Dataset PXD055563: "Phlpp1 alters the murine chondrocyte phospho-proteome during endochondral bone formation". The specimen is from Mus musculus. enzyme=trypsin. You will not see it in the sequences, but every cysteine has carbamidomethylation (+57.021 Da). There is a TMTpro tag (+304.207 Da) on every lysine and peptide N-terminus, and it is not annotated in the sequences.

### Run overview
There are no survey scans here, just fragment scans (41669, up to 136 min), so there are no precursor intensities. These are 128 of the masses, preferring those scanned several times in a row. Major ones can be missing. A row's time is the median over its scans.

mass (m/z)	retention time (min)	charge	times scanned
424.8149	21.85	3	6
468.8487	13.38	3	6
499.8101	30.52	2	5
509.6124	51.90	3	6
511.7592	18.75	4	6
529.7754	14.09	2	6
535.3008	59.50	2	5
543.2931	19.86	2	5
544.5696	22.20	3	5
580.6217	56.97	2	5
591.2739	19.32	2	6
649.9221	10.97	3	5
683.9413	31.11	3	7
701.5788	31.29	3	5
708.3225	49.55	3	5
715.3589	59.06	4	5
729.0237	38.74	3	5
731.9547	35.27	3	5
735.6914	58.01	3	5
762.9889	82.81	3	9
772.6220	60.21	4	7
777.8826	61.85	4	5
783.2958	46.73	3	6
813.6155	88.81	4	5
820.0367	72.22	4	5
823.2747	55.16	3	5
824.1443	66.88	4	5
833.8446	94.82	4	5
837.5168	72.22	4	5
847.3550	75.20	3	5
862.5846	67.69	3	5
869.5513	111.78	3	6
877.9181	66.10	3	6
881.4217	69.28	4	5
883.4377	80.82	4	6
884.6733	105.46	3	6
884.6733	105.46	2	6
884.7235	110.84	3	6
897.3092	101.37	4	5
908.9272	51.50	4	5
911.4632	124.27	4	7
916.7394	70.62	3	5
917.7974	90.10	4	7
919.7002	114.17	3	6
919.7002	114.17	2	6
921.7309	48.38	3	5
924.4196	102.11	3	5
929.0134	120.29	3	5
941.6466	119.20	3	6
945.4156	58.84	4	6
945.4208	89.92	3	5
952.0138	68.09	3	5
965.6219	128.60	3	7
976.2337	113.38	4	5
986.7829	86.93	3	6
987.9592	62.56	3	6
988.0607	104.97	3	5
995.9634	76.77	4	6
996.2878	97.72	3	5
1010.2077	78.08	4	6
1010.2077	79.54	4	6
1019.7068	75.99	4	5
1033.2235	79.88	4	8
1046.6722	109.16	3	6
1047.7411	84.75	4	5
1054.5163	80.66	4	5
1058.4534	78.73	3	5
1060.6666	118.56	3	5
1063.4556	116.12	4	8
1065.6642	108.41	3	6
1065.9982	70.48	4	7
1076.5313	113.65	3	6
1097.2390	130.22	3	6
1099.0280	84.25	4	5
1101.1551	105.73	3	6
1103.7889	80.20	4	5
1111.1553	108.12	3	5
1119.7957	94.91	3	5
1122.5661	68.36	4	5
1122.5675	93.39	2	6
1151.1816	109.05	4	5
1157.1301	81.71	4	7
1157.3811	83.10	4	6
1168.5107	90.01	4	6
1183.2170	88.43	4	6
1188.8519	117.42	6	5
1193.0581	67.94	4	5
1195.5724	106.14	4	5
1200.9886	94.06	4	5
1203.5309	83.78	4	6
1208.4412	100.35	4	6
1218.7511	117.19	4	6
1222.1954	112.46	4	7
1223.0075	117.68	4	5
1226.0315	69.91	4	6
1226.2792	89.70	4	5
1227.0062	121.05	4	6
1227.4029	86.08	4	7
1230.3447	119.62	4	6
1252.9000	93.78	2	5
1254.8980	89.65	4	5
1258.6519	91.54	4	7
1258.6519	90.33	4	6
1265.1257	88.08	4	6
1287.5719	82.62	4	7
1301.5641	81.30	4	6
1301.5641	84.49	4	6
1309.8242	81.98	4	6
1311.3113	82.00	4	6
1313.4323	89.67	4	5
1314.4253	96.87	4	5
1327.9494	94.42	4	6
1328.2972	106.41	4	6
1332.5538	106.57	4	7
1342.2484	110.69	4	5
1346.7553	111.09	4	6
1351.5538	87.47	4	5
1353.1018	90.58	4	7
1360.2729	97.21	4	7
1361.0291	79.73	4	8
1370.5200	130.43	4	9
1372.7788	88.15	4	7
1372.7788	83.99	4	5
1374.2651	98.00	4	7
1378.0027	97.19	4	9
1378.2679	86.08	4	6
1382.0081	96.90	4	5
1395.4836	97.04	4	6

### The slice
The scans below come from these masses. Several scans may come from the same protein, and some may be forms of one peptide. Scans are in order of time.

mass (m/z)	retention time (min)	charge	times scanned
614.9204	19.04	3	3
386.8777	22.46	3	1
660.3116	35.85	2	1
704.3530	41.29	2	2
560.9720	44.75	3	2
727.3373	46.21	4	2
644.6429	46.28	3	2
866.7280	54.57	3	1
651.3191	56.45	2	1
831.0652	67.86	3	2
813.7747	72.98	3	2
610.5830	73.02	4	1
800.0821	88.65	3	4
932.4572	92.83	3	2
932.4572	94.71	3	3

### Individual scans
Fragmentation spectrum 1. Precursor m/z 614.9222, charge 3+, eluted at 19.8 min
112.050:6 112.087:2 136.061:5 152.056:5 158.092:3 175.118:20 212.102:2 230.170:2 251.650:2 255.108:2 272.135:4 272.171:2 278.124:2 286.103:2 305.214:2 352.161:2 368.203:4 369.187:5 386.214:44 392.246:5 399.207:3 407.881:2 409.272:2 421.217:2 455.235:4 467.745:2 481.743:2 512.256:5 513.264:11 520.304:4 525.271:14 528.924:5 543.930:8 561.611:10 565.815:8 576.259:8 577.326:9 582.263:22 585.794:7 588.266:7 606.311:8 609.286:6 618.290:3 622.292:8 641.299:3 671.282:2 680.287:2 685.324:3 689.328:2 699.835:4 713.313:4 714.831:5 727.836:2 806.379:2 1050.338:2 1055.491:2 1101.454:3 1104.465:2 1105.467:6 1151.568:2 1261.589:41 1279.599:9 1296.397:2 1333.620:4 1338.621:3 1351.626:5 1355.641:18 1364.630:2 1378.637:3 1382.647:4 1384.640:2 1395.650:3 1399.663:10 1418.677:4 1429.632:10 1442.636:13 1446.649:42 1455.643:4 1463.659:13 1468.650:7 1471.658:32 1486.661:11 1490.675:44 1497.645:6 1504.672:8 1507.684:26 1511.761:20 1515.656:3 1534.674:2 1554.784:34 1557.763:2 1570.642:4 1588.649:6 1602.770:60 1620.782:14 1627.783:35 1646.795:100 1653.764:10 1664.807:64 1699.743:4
Best hit: SQGCS(+79.97)RETS(+79.97)PNR, 85%
Source protein: CLIP-associating protein 1 (Clasp1, Q80TV8)
Peak annotations: y1 at 175.118, y3 at 386.214, b1 at 392.246, b2 at 520.304, b3 at 577.326, y1-NH3 at 158.092, y2-NH3 at 272.135, y3-H2O at 368.203, y3-NH3 at 369.187, y4-H3PO4 at 455.235, y6-H3PO4 at 685.324, y7-H3PO4++ at 421.217, b5-H3PO4 at 806.379, b6-H3PO4++ at 481.743, b9-H3PO4++ at 680.287, prec-H3PO4+++ at 582.263, immonium R-NH3 at 112.087, cleaved tag at 305.214

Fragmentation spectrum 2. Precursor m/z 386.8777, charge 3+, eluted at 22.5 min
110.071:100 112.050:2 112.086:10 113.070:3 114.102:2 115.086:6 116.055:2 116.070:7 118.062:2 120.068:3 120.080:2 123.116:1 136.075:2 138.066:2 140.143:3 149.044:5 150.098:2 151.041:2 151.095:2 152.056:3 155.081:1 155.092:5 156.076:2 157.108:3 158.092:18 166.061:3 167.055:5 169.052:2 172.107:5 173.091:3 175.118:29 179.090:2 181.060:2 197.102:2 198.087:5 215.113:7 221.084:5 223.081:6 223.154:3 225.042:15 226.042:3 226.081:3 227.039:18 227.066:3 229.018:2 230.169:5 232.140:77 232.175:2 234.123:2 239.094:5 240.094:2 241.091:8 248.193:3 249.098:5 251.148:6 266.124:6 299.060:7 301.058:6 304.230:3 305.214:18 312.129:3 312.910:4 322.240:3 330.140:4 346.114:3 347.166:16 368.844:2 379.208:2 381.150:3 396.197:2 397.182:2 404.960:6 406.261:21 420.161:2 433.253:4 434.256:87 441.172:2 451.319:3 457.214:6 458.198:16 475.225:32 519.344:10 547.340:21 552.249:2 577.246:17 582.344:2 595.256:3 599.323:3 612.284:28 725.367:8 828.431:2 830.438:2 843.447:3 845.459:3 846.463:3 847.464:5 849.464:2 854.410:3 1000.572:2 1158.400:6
Best hit: ELHQDGR, 99%
Source protein: Lysosomal alpha-glucosidase (Gaa, P70699)
Peak annotations: y1 at 175.118, y2 at 232.140, y3 at 347.166, y4 at 475.225, y5 at 612.284, y6 at 725.367, b1 at 434.256, b2 at 547.340, y1-H2O at 157.108, y1-NH3 at 158.092, y2-NH3 at 215.113, y3-NH3 at 330.140, y4-H2O at 457.214, y4-NH3 at 458.198, y5-NH3 at 595.256, a1 at 406.261, a2 at 519.344, LH-CO internal at 223.154, LH internal at 251.148, HQ internal at 266.124, LHQ internal at 379.208, HQD internal at 381.150, immonium H at 110.071, immonium R-NH3 at 112.086, cleaved tag at 305.214

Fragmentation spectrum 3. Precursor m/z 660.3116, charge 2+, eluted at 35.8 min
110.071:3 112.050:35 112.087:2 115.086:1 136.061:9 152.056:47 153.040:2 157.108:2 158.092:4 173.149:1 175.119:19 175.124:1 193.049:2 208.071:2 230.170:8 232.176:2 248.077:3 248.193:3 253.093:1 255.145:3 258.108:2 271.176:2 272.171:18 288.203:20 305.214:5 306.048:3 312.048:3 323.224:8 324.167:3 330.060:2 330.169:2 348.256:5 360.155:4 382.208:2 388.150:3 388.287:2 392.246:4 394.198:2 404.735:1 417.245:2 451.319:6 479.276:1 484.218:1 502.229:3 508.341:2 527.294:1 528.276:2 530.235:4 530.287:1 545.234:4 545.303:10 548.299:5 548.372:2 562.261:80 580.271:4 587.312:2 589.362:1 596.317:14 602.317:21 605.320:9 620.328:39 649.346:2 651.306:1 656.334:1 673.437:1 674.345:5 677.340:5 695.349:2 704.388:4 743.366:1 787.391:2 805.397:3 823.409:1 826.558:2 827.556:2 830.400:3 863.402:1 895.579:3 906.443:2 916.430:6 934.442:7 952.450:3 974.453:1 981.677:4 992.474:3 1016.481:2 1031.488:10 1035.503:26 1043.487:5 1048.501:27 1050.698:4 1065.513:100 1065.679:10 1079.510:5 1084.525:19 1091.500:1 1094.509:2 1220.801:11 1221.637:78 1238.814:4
Best hit: SSS(+79.97)EQELR, 90%
Source protein: Endophilin-B1 (Sh3glb1, Q9JK48)
Peak annotations: y1 at 175.119, y2 at 288.203, y3 at 417.245, y4 at 545.303, y5 at 674.345, b1 at 392.246, b2 at 479.276, y1-H2O at 157.108, y1-NH3 at 158.092, y2-NH3 at 271.176, y4-H2O at 527.294, y4-NH3 at 528.276, y5-H2O at 656.334, y6-H3PO4 at 743.366, y7-H3PO4 at 830.400, b3-H3PO4 at 548.299, b4-H3PO4 at 677.340, b5-H3PO4 at 805.397, b6-H3PO4 at 934.442, prec-H2O++ at 651.306, immonium R-NH3 at 112.087, cleaved tag at 305.214

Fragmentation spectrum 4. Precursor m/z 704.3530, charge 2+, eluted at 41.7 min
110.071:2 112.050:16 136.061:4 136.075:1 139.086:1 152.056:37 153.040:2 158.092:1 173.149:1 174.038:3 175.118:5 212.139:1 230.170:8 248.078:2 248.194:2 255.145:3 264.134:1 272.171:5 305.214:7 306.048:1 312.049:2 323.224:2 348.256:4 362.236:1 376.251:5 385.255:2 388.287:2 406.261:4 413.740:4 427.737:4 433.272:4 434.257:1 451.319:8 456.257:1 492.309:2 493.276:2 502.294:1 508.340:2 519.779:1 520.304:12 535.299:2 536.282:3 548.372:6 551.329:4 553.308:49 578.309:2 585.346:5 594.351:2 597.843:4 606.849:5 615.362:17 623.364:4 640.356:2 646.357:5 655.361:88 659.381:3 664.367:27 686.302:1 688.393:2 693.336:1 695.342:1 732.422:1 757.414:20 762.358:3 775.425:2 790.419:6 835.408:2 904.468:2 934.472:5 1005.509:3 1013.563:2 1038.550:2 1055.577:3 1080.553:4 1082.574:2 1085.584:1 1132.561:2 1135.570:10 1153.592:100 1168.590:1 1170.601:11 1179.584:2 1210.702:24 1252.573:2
Best hit: AGSPAS(+79.97)PPSPR, 99%
Source protein: U7 snRNA-associated Sm-like protein LSm11 (Lsm11, Q8BUV6)
Peak annotations: y1 at 175.118, y2 at 272.171, y4 at 456.257, y5 at 553.308, b1 at 376.251, b2 at 433.272, b3 at 520.304, b5 at 688.393, y1-NH3 at 158.092, y2-NH3 at 255.145, y5-H2O at 535.299, y5-NH3 at 536.282, y8-H3PO4 at 790.419, y10-H3PO4 at 934.472, b3-H2O at 502.294, b6-H3PO4 at 757.414, b9-H3PO4 at 1038.550, a1 at 348.256, a3 at 492.309, prec-H3PO4++ at 655.361, prec-H2O++ at 695.342, cleaved tag at 305.214

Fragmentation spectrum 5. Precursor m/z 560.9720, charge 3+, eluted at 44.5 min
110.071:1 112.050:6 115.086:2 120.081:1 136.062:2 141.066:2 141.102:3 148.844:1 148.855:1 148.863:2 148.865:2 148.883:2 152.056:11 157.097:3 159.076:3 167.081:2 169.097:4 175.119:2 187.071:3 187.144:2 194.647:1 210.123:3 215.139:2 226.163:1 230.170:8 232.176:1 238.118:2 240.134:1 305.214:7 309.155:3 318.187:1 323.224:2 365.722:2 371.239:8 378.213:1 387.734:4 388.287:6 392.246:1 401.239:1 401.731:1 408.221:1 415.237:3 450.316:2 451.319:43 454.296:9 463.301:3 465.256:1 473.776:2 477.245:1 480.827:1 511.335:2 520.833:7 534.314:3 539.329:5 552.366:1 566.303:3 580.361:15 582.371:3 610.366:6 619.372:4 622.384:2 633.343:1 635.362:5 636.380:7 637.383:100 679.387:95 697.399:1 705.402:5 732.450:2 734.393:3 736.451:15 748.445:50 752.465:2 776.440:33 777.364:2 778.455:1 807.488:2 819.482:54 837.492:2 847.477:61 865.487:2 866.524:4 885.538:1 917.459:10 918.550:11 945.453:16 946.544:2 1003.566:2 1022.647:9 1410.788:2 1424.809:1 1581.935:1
Best hit: no peptide assigned

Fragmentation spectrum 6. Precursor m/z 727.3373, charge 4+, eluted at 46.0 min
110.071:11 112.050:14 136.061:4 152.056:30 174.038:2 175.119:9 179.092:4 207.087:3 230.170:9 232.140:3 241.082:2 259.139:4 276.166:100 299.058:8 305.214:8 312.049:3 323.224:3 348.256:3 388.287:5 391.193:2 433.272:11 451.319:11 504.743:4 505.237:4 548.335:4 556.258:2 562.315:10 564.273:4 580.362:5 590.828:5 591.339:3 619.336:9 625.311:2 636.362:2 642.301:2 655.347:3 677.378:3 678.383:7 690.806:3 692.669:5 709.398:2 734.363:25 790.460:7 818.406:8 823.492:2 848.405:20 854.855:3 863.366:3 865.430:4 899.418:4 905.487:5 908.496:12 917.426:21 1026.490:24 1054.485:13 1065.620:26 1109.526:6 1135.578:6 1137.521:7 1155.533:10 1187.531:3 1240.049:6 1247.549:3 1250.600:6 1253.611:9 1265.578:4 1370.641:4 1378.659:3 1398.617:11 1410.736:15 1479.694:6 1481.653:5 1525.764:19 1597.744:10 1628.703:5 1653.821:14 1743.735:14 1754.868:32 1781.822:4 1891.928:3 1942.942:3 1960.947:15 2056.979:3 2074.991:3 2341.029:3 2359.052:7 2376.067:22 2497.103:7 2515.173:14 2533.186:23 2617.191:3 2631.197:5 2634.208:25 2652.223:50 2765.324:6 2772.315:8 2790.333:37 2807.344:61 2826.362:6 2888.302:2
Best hit: QGEDNS(+79.97)HTQDTEDLEKDTR, 98%
Source protein: Protein LYRIC (Mtdh, Q80WJ7)
Peak annotations: y1 at 175.119, y2 at 276.166, y3 at 391.193, y4 at 823.492, y6 at 1065.620, y7++ at 590.828, y8++ at 655.347, y9 at 1410.736, y10 at 1525.764, y11 at 1653.821, y12 at 1754.868, y13 at 1891.928, b1 at 433.272, b3 at 619.336, b4 at 734.363, b5 at 848.405, y2-NH3 at 259.139, y11-H2O++ at 818.406, y14-H3PO4 at 1960.947, y15-H3PO4 at 2074.991, y18-H3PO4 at 2376.067, b6-H3PO4 at 917.426, b7-H3PO4 at 1054.485, b8-H3PO4 at 1155.533, b9-H3PO4++ at 642.301, b10-H3PO4 at 1398.617, b12-H3PO4 at 1628.703, b13-H3PO4 at 1743.735, b17-H3PO4 at 2533.186, a3 at 591.339, KD internal at 548.335, EKD internal at 677.378, DLEK internal at 790.460, immonium H at 110.071, cleaved tag at 305.214

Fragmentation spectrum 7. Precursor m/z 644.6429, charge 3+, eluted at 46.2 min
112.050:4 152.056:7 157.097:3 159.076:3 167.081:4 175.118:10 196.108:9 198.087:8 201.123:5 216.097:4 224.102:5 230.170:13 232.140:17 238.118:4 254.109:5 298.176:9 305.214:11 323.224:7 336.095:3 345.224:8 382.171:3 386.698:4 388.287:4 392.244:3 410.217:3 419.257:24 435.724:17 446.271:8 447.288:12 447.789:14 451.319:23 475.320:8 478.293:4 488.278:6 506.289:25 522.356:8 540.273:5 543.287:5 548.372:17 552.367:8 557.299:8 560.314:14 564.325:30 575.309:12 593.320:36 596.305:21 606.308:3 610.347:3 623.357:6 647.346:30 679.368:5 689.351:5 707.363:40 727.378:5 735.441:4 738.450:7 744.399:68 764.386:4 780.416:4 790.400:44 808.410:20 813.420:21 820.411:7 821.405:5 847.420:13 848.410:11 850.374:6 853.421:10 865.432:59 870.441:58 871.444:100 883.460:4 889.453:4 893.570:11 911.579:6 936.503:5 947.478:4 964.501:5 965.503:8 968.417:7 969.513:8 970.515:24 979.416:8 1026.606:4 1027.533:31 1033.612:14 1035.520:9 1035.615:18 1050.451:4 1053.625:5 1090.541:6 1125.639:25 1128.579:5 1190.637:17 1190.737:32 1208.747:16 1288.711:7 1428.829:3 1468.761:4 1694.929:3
Best hit: NSSNTGVGS(+79.97)PSNTIGR, 99%
Source protein: CLIP-associating protein 1 (Clasp1, Q80TV8)
Peak annotations: y1 at 175.118, y2 at 232.140, y3 at 345.224, y4 at 446.271, y5 at 560.314, y6 at 647.346, y7 at 744.399, y9 at 968.417, b1 at 419.257, b2 at 506.289, b3 at 593.320, b4 at 707.363, b5 at 808.410, b6 at 865.432, b7 at 964.501, y5-NH3 at 543.287, y7-NH3 at 727.378, y8-H3PO4 at 813.420, y9-H3PO4 at 870.441, y9-H3PO4++ at 435.724, y10-H3PO4 at 969.513, y10-NH3 at 1050.451, b2-H2O at 488.278, b3-H2O at 575.309, b4-H2O at 689.351, b5-H2O at 790.400, b6-H2O at 847.420, b6-NH3 at 848.410, b7-NH3 at 947.478, b9-H3PO4 at 1090.541, a2 at 478.293, a4 at 679.368, a5 at 780.416, a7 at 936.503, GV internal at 157.097, TG internal at 159.076, NT-H2O internal at 198.087, NT internal at 216.097, cleaved tag at 305.214

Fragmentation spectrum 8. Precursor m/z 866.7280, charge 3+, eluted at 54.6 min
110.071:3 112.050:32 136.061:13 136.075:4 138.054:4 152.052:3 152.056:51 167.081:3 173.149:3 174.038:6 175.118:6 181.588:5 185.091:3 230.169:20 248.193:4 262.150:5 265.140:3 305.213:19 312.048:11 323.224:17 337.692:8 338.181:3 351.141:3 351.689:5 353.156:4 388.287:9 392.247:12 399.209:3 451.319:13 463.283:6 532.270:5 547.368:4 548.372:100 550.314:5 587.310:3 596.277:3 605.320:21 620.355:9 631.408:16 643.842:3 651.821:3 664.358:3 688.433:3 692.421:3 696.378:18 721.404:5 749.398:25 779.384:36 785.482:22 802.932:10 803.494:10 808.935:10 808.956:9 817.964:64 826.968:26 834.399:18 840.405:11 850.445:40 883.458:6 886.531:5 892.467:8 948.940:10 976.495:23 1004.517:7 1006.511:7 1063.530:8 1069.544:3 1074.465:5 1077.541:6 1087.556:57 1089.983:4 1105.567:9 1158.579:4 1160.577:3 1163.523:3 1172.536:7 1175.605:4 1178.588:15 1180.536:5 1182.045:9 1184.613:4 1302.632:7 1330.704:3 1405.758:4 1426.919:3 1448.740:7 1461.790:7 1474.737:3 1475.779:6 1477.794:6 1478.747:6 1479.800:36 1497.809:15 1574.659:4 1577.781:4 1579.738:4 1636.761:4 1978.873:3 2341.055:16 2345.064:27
Best hit: no peptide assigned

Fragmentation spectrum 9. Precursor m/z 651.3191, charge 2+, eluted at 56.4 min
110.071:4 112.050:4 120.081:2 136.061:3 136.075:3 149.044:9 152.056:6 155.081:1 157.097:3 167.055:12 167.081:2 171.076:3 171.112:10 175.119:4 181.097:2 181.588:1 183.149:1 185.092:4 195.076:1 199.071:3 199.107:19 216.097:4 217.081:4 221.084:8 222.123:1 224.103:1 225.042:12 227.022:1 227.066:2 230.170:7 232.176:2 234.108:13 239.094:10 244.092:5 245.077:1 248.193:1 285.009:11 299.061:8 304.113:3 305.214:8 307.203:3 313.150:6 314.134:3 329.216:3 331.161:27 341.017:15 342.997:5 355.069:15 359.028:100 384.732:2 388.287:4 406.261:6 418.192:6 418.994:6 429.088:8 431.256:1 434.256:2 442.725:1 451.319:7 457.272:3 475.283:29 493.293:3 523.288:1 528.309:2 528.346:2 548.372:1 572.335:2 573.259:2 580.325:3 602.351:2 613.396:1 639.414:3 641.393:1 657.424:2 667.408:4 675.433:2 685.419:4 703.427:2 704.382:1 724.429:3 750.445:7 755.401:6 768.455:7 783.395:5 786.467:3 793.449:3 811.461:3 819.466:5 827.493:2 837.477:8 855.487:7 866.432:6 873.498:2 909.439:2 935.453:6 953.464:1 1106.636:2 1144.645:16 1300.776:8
Best hit: TS(+79.97)PLTSPTN, 98%
Source protein: CLIP-associating protein 1 (Clasp1, Q80TV8)
Peak annotations: y2 at 234.108, y3 at 331.161, y4 at 418.192, b1 at 406.261, b2 at 573.259, b4 at 783.395, y2-H2O at 216.097, y2-NH3 at 217.081, y3-H2O at 313.150, y3-NH3 at 314.134, b2-H3PO4 at 475.283, b3-H3PO4 at 572.335, b4-H3PO4 at 685.419, b5-H3PO4 at 786.467, b5-H2O at 866.432, b6-H3PO4 at 873.498, b6-H2O at 953.464, a4 at 755.401, cleaved tag at 305.214

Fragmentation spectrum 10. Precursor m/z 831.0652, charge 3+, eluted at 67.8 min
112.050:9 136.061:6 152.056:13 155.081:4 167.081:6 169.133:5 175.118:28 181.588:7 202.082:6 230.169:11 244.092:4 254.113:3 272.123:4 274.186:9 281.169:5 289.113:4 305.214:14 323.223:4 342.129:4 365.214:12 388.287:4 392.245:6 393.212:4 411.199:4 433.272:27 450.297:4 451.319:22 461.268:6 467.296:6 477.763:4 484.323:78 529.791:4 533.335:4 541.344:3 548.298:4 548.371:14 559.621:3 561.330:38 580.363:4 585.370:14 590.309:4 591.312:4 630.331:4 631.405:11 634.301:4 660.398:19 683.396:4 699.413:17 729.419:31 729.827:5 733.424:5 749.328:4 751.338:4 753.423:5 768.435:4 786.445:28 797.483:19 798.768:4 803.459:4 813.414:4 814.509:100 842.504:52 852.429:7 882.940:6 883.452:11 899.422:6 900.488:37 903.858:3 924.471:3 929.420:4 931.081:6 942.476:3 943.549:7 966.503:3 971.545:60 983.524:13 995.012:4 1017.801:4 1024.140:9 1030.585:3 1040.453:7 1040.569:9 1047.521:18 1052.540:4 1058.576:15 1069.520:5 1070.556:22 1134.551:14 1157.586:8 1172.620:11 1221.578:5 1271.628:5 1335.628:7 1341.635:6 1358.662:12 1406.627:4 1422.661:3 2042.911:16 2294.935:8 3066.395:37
Best hit: QQVS(+79.97)LESNSSM(+15.99)NSNTPLVR, 99%
Source protein: Fibroblast growth factor receptor (Fgfr3, Q3UPE1)
Peak annotations: y1 at 175.118, y2 at 274.186, y4 at 484.323, y5 at 585.370, y6 at 699.413, y7 at 786.445, y8 at 900.488, y9 at 1047.521, y10 at 1134.551, y11 at 1221.578, y12 at 1335.628, y13 at 1422.661, b1 at 433.272, b2 at 561.330, b3 at 660.398, b6 at 1069.520, y4-NH3 at 467.296, y7-H2O at 768.435, y8-NH3 at 883.452, y9-CH4SO at 983.524, y10-CH4SO at 1070.556, y11-CH4SO at 1157.586, y12-CH4SO at 1271.628, y13-CH4SO at 1358.662, b4-H3PO4 at 729.419, b5-H3PO4 at 842.504, b6-H3PO4 at 971.545, b7-H3PO4 at 1058.576, b8-H3PO4 at 1172.620, a2 at 533.335, SN internal at 202.082, SNS internal at 289.113, cleaved tag at 305.214

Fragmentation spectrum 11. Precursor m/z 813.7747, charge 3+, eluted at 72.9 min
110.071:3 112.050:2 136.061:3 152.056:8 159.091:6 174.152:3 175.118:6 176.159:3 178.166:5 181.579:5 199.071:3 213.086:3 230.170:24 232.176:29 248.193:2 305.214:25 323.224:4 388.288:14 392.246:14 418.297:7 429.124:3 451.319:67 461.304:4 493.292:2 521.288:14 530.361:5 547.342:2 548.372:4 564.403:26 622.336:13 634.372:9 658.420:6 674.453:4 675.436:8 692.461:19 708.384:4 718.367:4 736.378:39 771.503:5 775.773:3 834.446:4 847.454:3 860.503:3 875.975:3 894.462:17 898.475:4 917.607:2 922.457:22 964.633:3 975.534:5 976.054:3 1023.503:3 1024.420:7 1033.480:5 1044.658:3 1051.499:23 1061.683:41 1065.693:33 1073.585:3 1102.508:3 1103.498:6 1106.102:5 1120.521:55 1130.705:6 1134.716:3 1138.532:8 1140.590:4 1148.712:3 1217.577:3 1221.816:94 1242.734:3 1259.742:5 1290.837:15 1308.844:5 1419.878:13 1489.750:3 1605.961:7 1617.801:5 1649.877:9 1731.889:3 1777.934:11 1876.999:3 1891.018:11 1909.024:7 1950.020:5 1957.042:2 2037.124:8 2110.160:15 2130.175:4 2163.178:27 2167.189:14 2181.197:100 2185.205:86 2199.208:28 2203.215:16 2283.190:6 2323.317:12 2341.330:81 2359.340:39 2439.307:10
Best hit: SETNWES(+79.97)PKQIK, 99%
Source protein: Protein LYRIC (Mtdh, Q80WJ7)
Peak annotations: y1 at 451.319, y2 at 564.403, y3 at 692.461, y5 at 1221.816, b1 at 392.246, b2 at 521.288, b3 at 622.336, b4 at 736.378, b5 at 922.457, b6 at 1051.499, y3-H2O at 674.453, y3-NH3 at 675.436, y6-H3PO4 at 1290.837, y7-H3PO4 at 1419.878, y8-H3PO4 at 1605.961, y9-H3PO4++ at 860.503, b4-H2O at 718.367, b6-H2O at 1033.480, b7-H3PO4 at 1120.521, b8-H3PO4 at 1217.577, b9-H3PO4 at 1649.877, b10-H3PO4 at 1777.934, b11-H3PO4 at 1891.018, a2 at 493.292, a4 at 708.384, a5 at 894.462, a6 at 1023.503, prec at 2439.307, PKQ internal at 658.420, PKQI internal at 771.503, immonium W at 159.091, cleaved tag at 305.214

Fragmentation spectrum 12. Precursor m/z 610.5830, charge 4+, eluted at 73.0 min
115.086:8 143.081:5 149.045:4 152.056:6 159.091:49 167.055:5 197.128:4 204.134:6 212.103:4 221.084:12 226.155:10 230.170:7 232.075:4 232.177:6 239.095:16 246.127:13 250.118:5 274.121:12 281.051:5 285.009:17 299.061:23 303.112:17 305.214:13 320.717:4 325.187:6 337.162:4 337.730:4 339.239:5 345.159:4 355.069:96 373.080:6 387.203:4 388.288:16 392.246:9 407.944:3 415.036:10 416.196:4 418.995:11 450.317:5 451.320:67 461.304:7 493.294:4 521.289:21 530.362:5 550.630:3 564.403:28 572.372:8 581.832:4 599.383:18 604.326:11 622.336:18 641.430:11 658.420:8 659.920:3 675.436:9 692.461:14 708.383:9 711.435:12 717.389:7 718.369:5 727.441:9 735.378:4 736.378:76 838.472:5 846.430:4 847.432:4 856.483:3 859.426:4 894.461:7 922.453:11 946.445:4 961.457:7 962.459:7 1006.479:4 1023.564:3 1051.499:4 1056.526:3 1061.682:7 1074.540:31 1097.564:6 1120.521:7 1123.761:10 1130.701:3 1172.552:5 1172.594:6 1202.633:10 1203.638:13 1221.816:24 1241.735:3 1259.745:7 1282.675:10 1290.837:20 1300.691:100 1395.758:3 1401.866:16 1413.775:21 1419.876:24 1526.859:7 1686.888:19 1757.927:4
Same neutral mass as scan 11, at another charge and at about the same time. Recurring here: scan 11's b3, b4, b5, b6, y1, y2, y3 and y5.
Best hit: SETNWES(+79.97)PKQIK, 99%
Source protein: Protein LYRIC (Mtdh, Q80WJ7)
Peak annotations: y1 at 451.320, y2 at 564.403, y3 at 692.461, y5 at 1221.816, y5+++ at 407.944, b1 at 392.246, b2 at 521.289, b3 at 622.336, b4 at 736.378, b5 at 922.453, b6 at 1051.499, y3-NH3 at 675.436, y6-H3PO4 at 1290.837, y7-H3PO4 at 1419.876, b3-H2O at 604.326, b4-H2O at 718.369, b7-H3PO4 at 1120.521, a2 at 493.294, a4 at 708.383, a5 at 894.461, PKQ internal at 658.420, immonium W at 159.091, cleaved tag at 305.214

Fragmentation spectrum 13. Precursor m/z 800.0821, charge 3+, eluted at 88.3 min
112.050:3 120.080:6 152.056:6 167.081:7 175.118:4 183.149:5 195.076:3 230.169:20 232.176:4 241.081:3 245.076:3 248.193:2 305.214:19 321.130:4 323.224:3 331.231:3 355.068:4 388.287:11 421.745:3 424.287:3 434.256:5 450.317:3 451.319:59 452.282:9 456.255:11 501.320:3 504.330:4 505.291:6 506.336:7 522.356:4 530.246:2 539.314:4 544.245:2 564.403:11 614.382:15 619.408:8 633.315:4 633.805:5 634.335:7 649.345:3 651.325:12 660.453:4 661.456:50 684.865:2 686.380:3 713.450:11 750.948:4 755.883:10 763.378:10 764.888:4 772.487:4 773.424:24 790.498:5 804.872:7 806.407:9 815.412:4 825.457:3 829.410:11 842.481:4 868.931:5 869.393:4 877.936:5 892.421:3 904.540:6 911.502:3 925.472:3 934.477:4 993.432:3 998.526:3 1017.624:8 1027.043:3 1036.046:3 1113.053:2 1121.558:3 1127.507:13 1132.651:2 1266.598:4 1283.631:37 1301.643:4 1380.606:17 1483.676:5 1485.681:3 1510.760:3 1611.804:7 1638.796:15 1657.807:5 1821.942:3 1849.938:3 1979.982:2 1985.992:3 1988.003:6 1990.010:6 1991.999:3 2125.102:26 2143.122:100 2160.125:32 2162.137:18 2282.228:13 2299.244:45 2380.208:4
Best hit: FSFRS(+79.97)QEDLNEPIK, 99%
Source protein: CLIP-associating protein 1 (Clasp1, Q80TV8)
Peak annotations: y1 at 451.319, y2 at 564.403, y3 at 661.456, y3++ at 331.231, y4 at 790.498, y5 at 904.540, y6 at 1017.624, y7 at 1132.651, b1 at 452.282, b2 at 539.314, b3 at 686.380, b4 at 842.481, b4++ at 421.745, b10++ at 804.872, b11++ at 869.393, y4-H2O at 772.487, b4-NH3 at 825.457, b5-H3PO4 at 911.502, b5-H3PO4++ at 456.255, b8-H3PO4 at 1283.631, b10-H3PO4 at 1510.760, b10-H3PO4++ at 755.883, b12-H3PO4++ at 868.931, b13-H3PO4 at 1849.938, b13-H3PO4++ at 925.472, a1 at 424.287, immonium F at 120.080, cleaved tag at 305.214

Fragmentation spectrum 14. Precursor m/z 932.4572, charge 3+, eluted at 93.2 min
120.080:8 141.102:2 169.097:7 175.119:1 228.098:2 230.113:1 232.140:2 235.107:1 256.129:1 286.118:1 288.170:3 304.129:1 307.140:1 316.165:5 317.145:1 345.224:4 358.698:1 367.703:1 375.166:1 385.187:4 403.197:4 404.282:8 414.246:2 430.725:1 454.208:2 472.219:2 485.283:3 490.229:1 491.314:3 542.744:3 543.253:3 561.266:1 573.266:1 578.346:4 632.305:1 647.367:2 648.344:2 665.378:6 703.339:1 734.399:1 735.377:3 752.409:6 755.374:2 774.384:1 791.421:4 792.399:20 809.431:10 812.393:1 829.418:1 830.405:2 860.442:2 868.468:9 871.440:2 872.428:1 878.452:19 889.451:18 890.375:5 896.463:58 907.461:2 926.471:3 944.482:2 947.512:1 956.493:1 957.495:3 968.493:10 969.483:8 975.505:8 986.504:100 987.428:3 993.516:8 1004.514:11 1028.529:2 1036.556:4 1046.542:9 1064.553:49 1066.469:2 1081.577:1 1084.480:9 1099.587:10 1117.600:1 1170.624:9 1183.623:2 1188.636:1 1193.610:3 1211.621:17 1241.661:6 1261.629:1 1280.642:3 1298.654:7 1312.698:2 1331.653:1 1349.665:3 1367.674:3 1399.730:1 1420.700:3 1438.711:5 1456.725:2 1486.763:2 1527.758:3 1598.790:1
Best hit: VSSSSGSPAFSSAAALPPGSYAS(+79.97)LGR, 98%
Source protein: CLIP-associating protein 1 (Clasp1, Q80TV8)
Peak annotations: y1 at 175.119, y2 at 232.140, y3 at 345.224, y8 at 890.375, y9 at 987.428, y10 at 1084.480, y10++ at 542.744, b1 at 404.282, b2 at 491.314, b3 at 578.346, b4 at 665.378, b5 at 752.409, b6 at 809.431, b7 at 896.463, b8 at 993.516, b9 at 1064.553, b10 at 1211.621, b11 at 1298.654, b13 at 1456.725, b14 at 1527.758, b15 at 1598.790, y4-H3PO4 at 414.246, y5-H3PO4 at 485.283, y6-H3PO4 at 648.344, y7-H3PO4 at 735.377, y8-H3PO4 at 792.399, y9-H3PO4 at 889.451, y10-H3PO4 at 986.504, y10-H2O at 1066.469, y11-H3PO4 at 1099.587, y12-H3PO4 at 1170.624, y13-H3PO4 at 1241.661, y14-H3PO4 at 1312.698, y15-H3PO4 at 1399.730, y16-H3PO4 at 1486.763, b4-H2O at 647.367, b5-H2O at 734.399, b6-H2O at 791.421, b7-H2O at 878.452, b8-H2O at 975.505, b9-H2O at 1046.542, b10-H2O at 1193.610, b11-H2O at 1280.642, b12-H2O at 1367.674, b13-H2O at 1438.711, a7 at 868.468, a9 at 1036.556, a10 at 1183.623, PA-CO internal at 141.102, PA internal at 169.097, SAA internal at 230.113, FS internal at 235.107, SPA internal at 256.129, PAF internal at 316.165, SSAA internal at 317.145, SPAF internal at 403.197, PAFSS internal at 490.229, PAFSSA internal at 561.266, PPGSYA internal at 573.266, immonium F at 120.080

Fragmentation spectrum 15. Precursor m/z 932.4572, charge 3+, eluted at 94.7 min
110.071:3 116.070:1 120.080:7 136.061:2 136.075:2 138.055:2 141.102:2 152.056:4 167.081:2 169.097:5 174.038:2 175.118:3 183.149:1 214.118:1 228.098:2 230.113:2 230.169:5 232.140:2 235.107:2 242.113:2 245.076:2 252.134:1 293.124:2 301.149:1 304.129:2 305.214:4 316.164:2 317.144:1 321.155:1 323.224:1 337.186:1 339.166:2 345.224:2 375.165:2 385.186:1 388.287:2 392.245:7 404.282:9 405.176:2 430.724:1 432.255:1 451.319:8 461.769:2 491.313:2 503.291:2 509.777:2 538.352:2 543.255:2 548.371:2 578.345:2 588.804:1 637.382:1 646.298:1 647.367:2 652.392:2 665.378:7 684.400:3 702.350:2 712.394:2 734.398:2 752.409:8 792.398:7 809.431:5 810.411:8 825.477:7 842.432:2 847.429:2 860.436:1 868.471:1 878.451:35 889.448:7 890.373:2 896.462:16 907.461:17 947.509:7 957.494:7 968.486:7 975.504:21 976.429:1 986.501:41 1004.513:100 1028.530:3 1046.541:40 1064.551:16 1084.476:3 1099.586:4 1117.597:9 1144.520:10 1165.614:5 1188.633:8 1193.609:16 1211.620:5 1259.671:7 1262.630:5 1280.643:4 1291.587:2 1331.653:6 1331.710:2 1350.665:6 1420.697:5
The same precursor as scan 14, but 2 min later. A modification may sit on another residue here, which would move the fragments between the two sites. The peaks in common include scan 14's b2, b3, b4, b5, b6, y1, y2 and y3.
Best hit: VSSSSGS(+79.97)PAFSSAAALPPGSYASLGR, 95%
Source protein: CLIP-associating protein 1 (Clasp1, Q80TV8)
Peak annotations: y1 at 175.118, y2 at 232.140, y3 at 345.224, y4 at 432.255, y5 at 503.291, y8 at 810.411, y9 at 907.461, y10 at 1004.513, y11 at 1117.597, y12 at 1188.633, y13 at 1259.671, b1 at 404.282, b2 at 491.313, b3 at 578.345, b4 at 665.378, b5 at 752.409, b6 at 809.431, b7 at 976.429, b9 at 1144.520, b10 at 1291.587, y8-H2O at 792.398, y9-H2O at 889.448, y10-H2O at 986.501, y11-H2O at 1099.586, b4-H2O at 647.367, b5-H2O at 734.398, b7-H3PO4 at 878.451, b8-H3PO4 at 975.504, b9-H3PO4 at 1046.541, b10-H3PO4 at 1193.609, b11-H3PO4 at 1280.643, a4 at 637.382, PA-CO internal at 141.102, PA internal at 169.097, AAA internal at 214.118, SAA internal at 230.113, FS internal at 235.107, PGS internal at 242.113, PPG internal at 252.134, SAAA internal at 301.149, PAF internal at 316.164, SSAA internal at 317.144, PPGS internal at 339.166, PGSY internal at 405.176, immonium F at 120.080, immonium Y at 136.075, cleaved tag at 305.214

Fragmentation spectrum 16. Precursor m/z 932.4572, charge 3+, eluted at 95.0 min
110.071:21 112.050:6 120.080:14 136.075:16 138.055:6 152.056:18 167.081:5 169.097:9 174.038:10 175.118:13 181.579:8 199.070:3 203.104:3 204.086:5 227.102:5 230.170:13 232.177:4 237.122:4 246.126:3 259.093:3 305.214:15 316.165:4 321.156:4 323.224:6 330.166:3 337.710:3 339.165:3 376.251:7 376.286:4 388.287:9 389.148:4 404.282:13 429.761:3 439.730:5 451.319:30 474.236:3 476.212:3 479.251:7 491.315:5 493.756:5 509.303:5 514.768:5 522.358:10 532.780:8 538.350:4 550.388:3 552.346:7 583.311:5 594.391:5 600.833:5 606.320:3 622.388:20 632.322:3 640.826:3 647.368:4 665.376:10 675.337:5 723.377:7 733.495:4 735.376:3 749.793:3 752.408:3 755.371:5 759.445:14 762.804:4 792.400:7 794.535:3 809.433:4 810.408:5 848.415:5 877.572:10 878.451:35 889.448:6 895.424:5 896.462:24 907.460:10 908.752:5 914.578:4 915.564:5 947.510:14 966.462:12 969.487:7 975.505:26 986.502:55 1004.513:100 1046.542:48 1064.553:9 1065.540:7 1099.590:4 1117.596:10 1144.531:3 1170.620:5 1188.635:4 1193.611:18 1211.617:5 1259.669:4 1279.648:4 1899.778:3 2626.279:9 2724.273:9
The same precursor as scan 14, but 2 min later. A modification may sit on another residue here, which would move the fragments between the two sites. The peaks in common include that scan's b2, b4, b5, b6, b7, b9, b10 and y1.
Best hit: VSSSSGSPAFS(+79.97)SAAALPPGSYASLGR, 70%; else VSSSSGSPAFSS(+79.97)AAALPPGSYASLGR, 25%
Same sequence; the site is what is uncertain.
Source protein: CLIP-associating protein 1 (Clasp1, Q80TV8)
Peak annotations for the leading candidate: y1 at 175.118, y8 at 810.408, y9 at 907.460, y10 at 1004.513, y11 at 1117.596, y12 at 1188.635, y13 at 1259.669, b1 at 404.282, b2 at 491.315, b4 at 665.376, b5 at 752.408, b6 at 809.433, b7 at 896.462, b9 at 1064.553, b10 at 1211.617, y7-H2O at 735.376, y8-H2O at 792.400, y9-H2O at 889.448, y10-H2O at 986.502, y10-H2O++ at 493.756, y11-H2O at 1099.590, y12-H2O at 1170.620, b4-H2O at 647.368, b7-H2O at 878.451, b8-H2O at 975.505, b9-H2O at 1046.542, b10-H2O at 1193.611, a1 at 376.286, PA internal at 169.097, PAF internal at 316.165, PPGS internal at 339.165, PGSYA internal at 476.212, immonium F at 120.080, immonium Y at 136.075, cleaved tag at 305.214

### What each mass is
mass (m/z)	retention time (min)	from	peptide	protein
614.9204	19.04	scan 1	SQGCS(+79.97)RETS(+79.97)PNR	Clasp1
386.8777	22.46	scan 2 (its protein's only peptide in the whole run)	ELHQDGR	Gaa (rests on one peptide)
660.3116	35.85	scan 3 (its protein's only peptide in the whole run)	SSS(+79.97)EQELR	Sh3glb1 (rests on one peptide)
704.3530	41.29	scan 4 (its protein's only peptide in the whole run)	AGSPAS(+79.97)PPSPR	Lsm11 (rests on one peptide)
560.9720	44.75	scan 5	unknown	-
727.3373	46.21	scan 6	QGEDNS(+79.97)HTQDTEDLEKDTR	Mtdh
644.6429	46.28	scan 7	NSSNTGVGS(+79.97)PSNTIGR	Clasp1
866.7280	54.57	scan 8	unknown	-
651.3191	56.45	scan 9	TS(+79.97)PLTSPTN	Clasp1
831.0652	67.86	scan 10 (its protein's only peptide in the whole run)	QQVS(+79.97)LESNSSM(+15.99)NSNTPLVR	Fgfr3 (rests on one peptide)
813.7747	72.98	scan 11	SETNWES(+79.97)PKQIK	Mtdh
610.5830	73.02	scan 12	SETNWES(+79.97)PKQIK	Mtdh
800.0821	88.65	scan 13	FSFRS(+79.97)QEDLNEPIK	Clasp1
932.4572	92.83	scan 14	VSSSSGSPAFSSAAALPPGSYAS(+79.97)LGR	Clasp1
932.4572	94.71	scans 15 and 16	VSSSSGS(+79.97)PAFSSAAALPPGSYASLGR	Clasp1

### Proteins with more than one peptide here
- Scans 1, 7, 9, 13, 14, 15 and 16: 5 peptides of CLIP-associating protein 1 (Clasp1, Q80TV8). These scans cover residues 614-639, 720-731, 1080-1095, 1105-1113 and 1189-1202 of its 1535 residues.
- Scans 6, 11 and 12: 2 peptides of Protein LYRIC (Mtdh, Q80WJ7). These scans cover residues 449-467 and 559-570 of its 579 residues.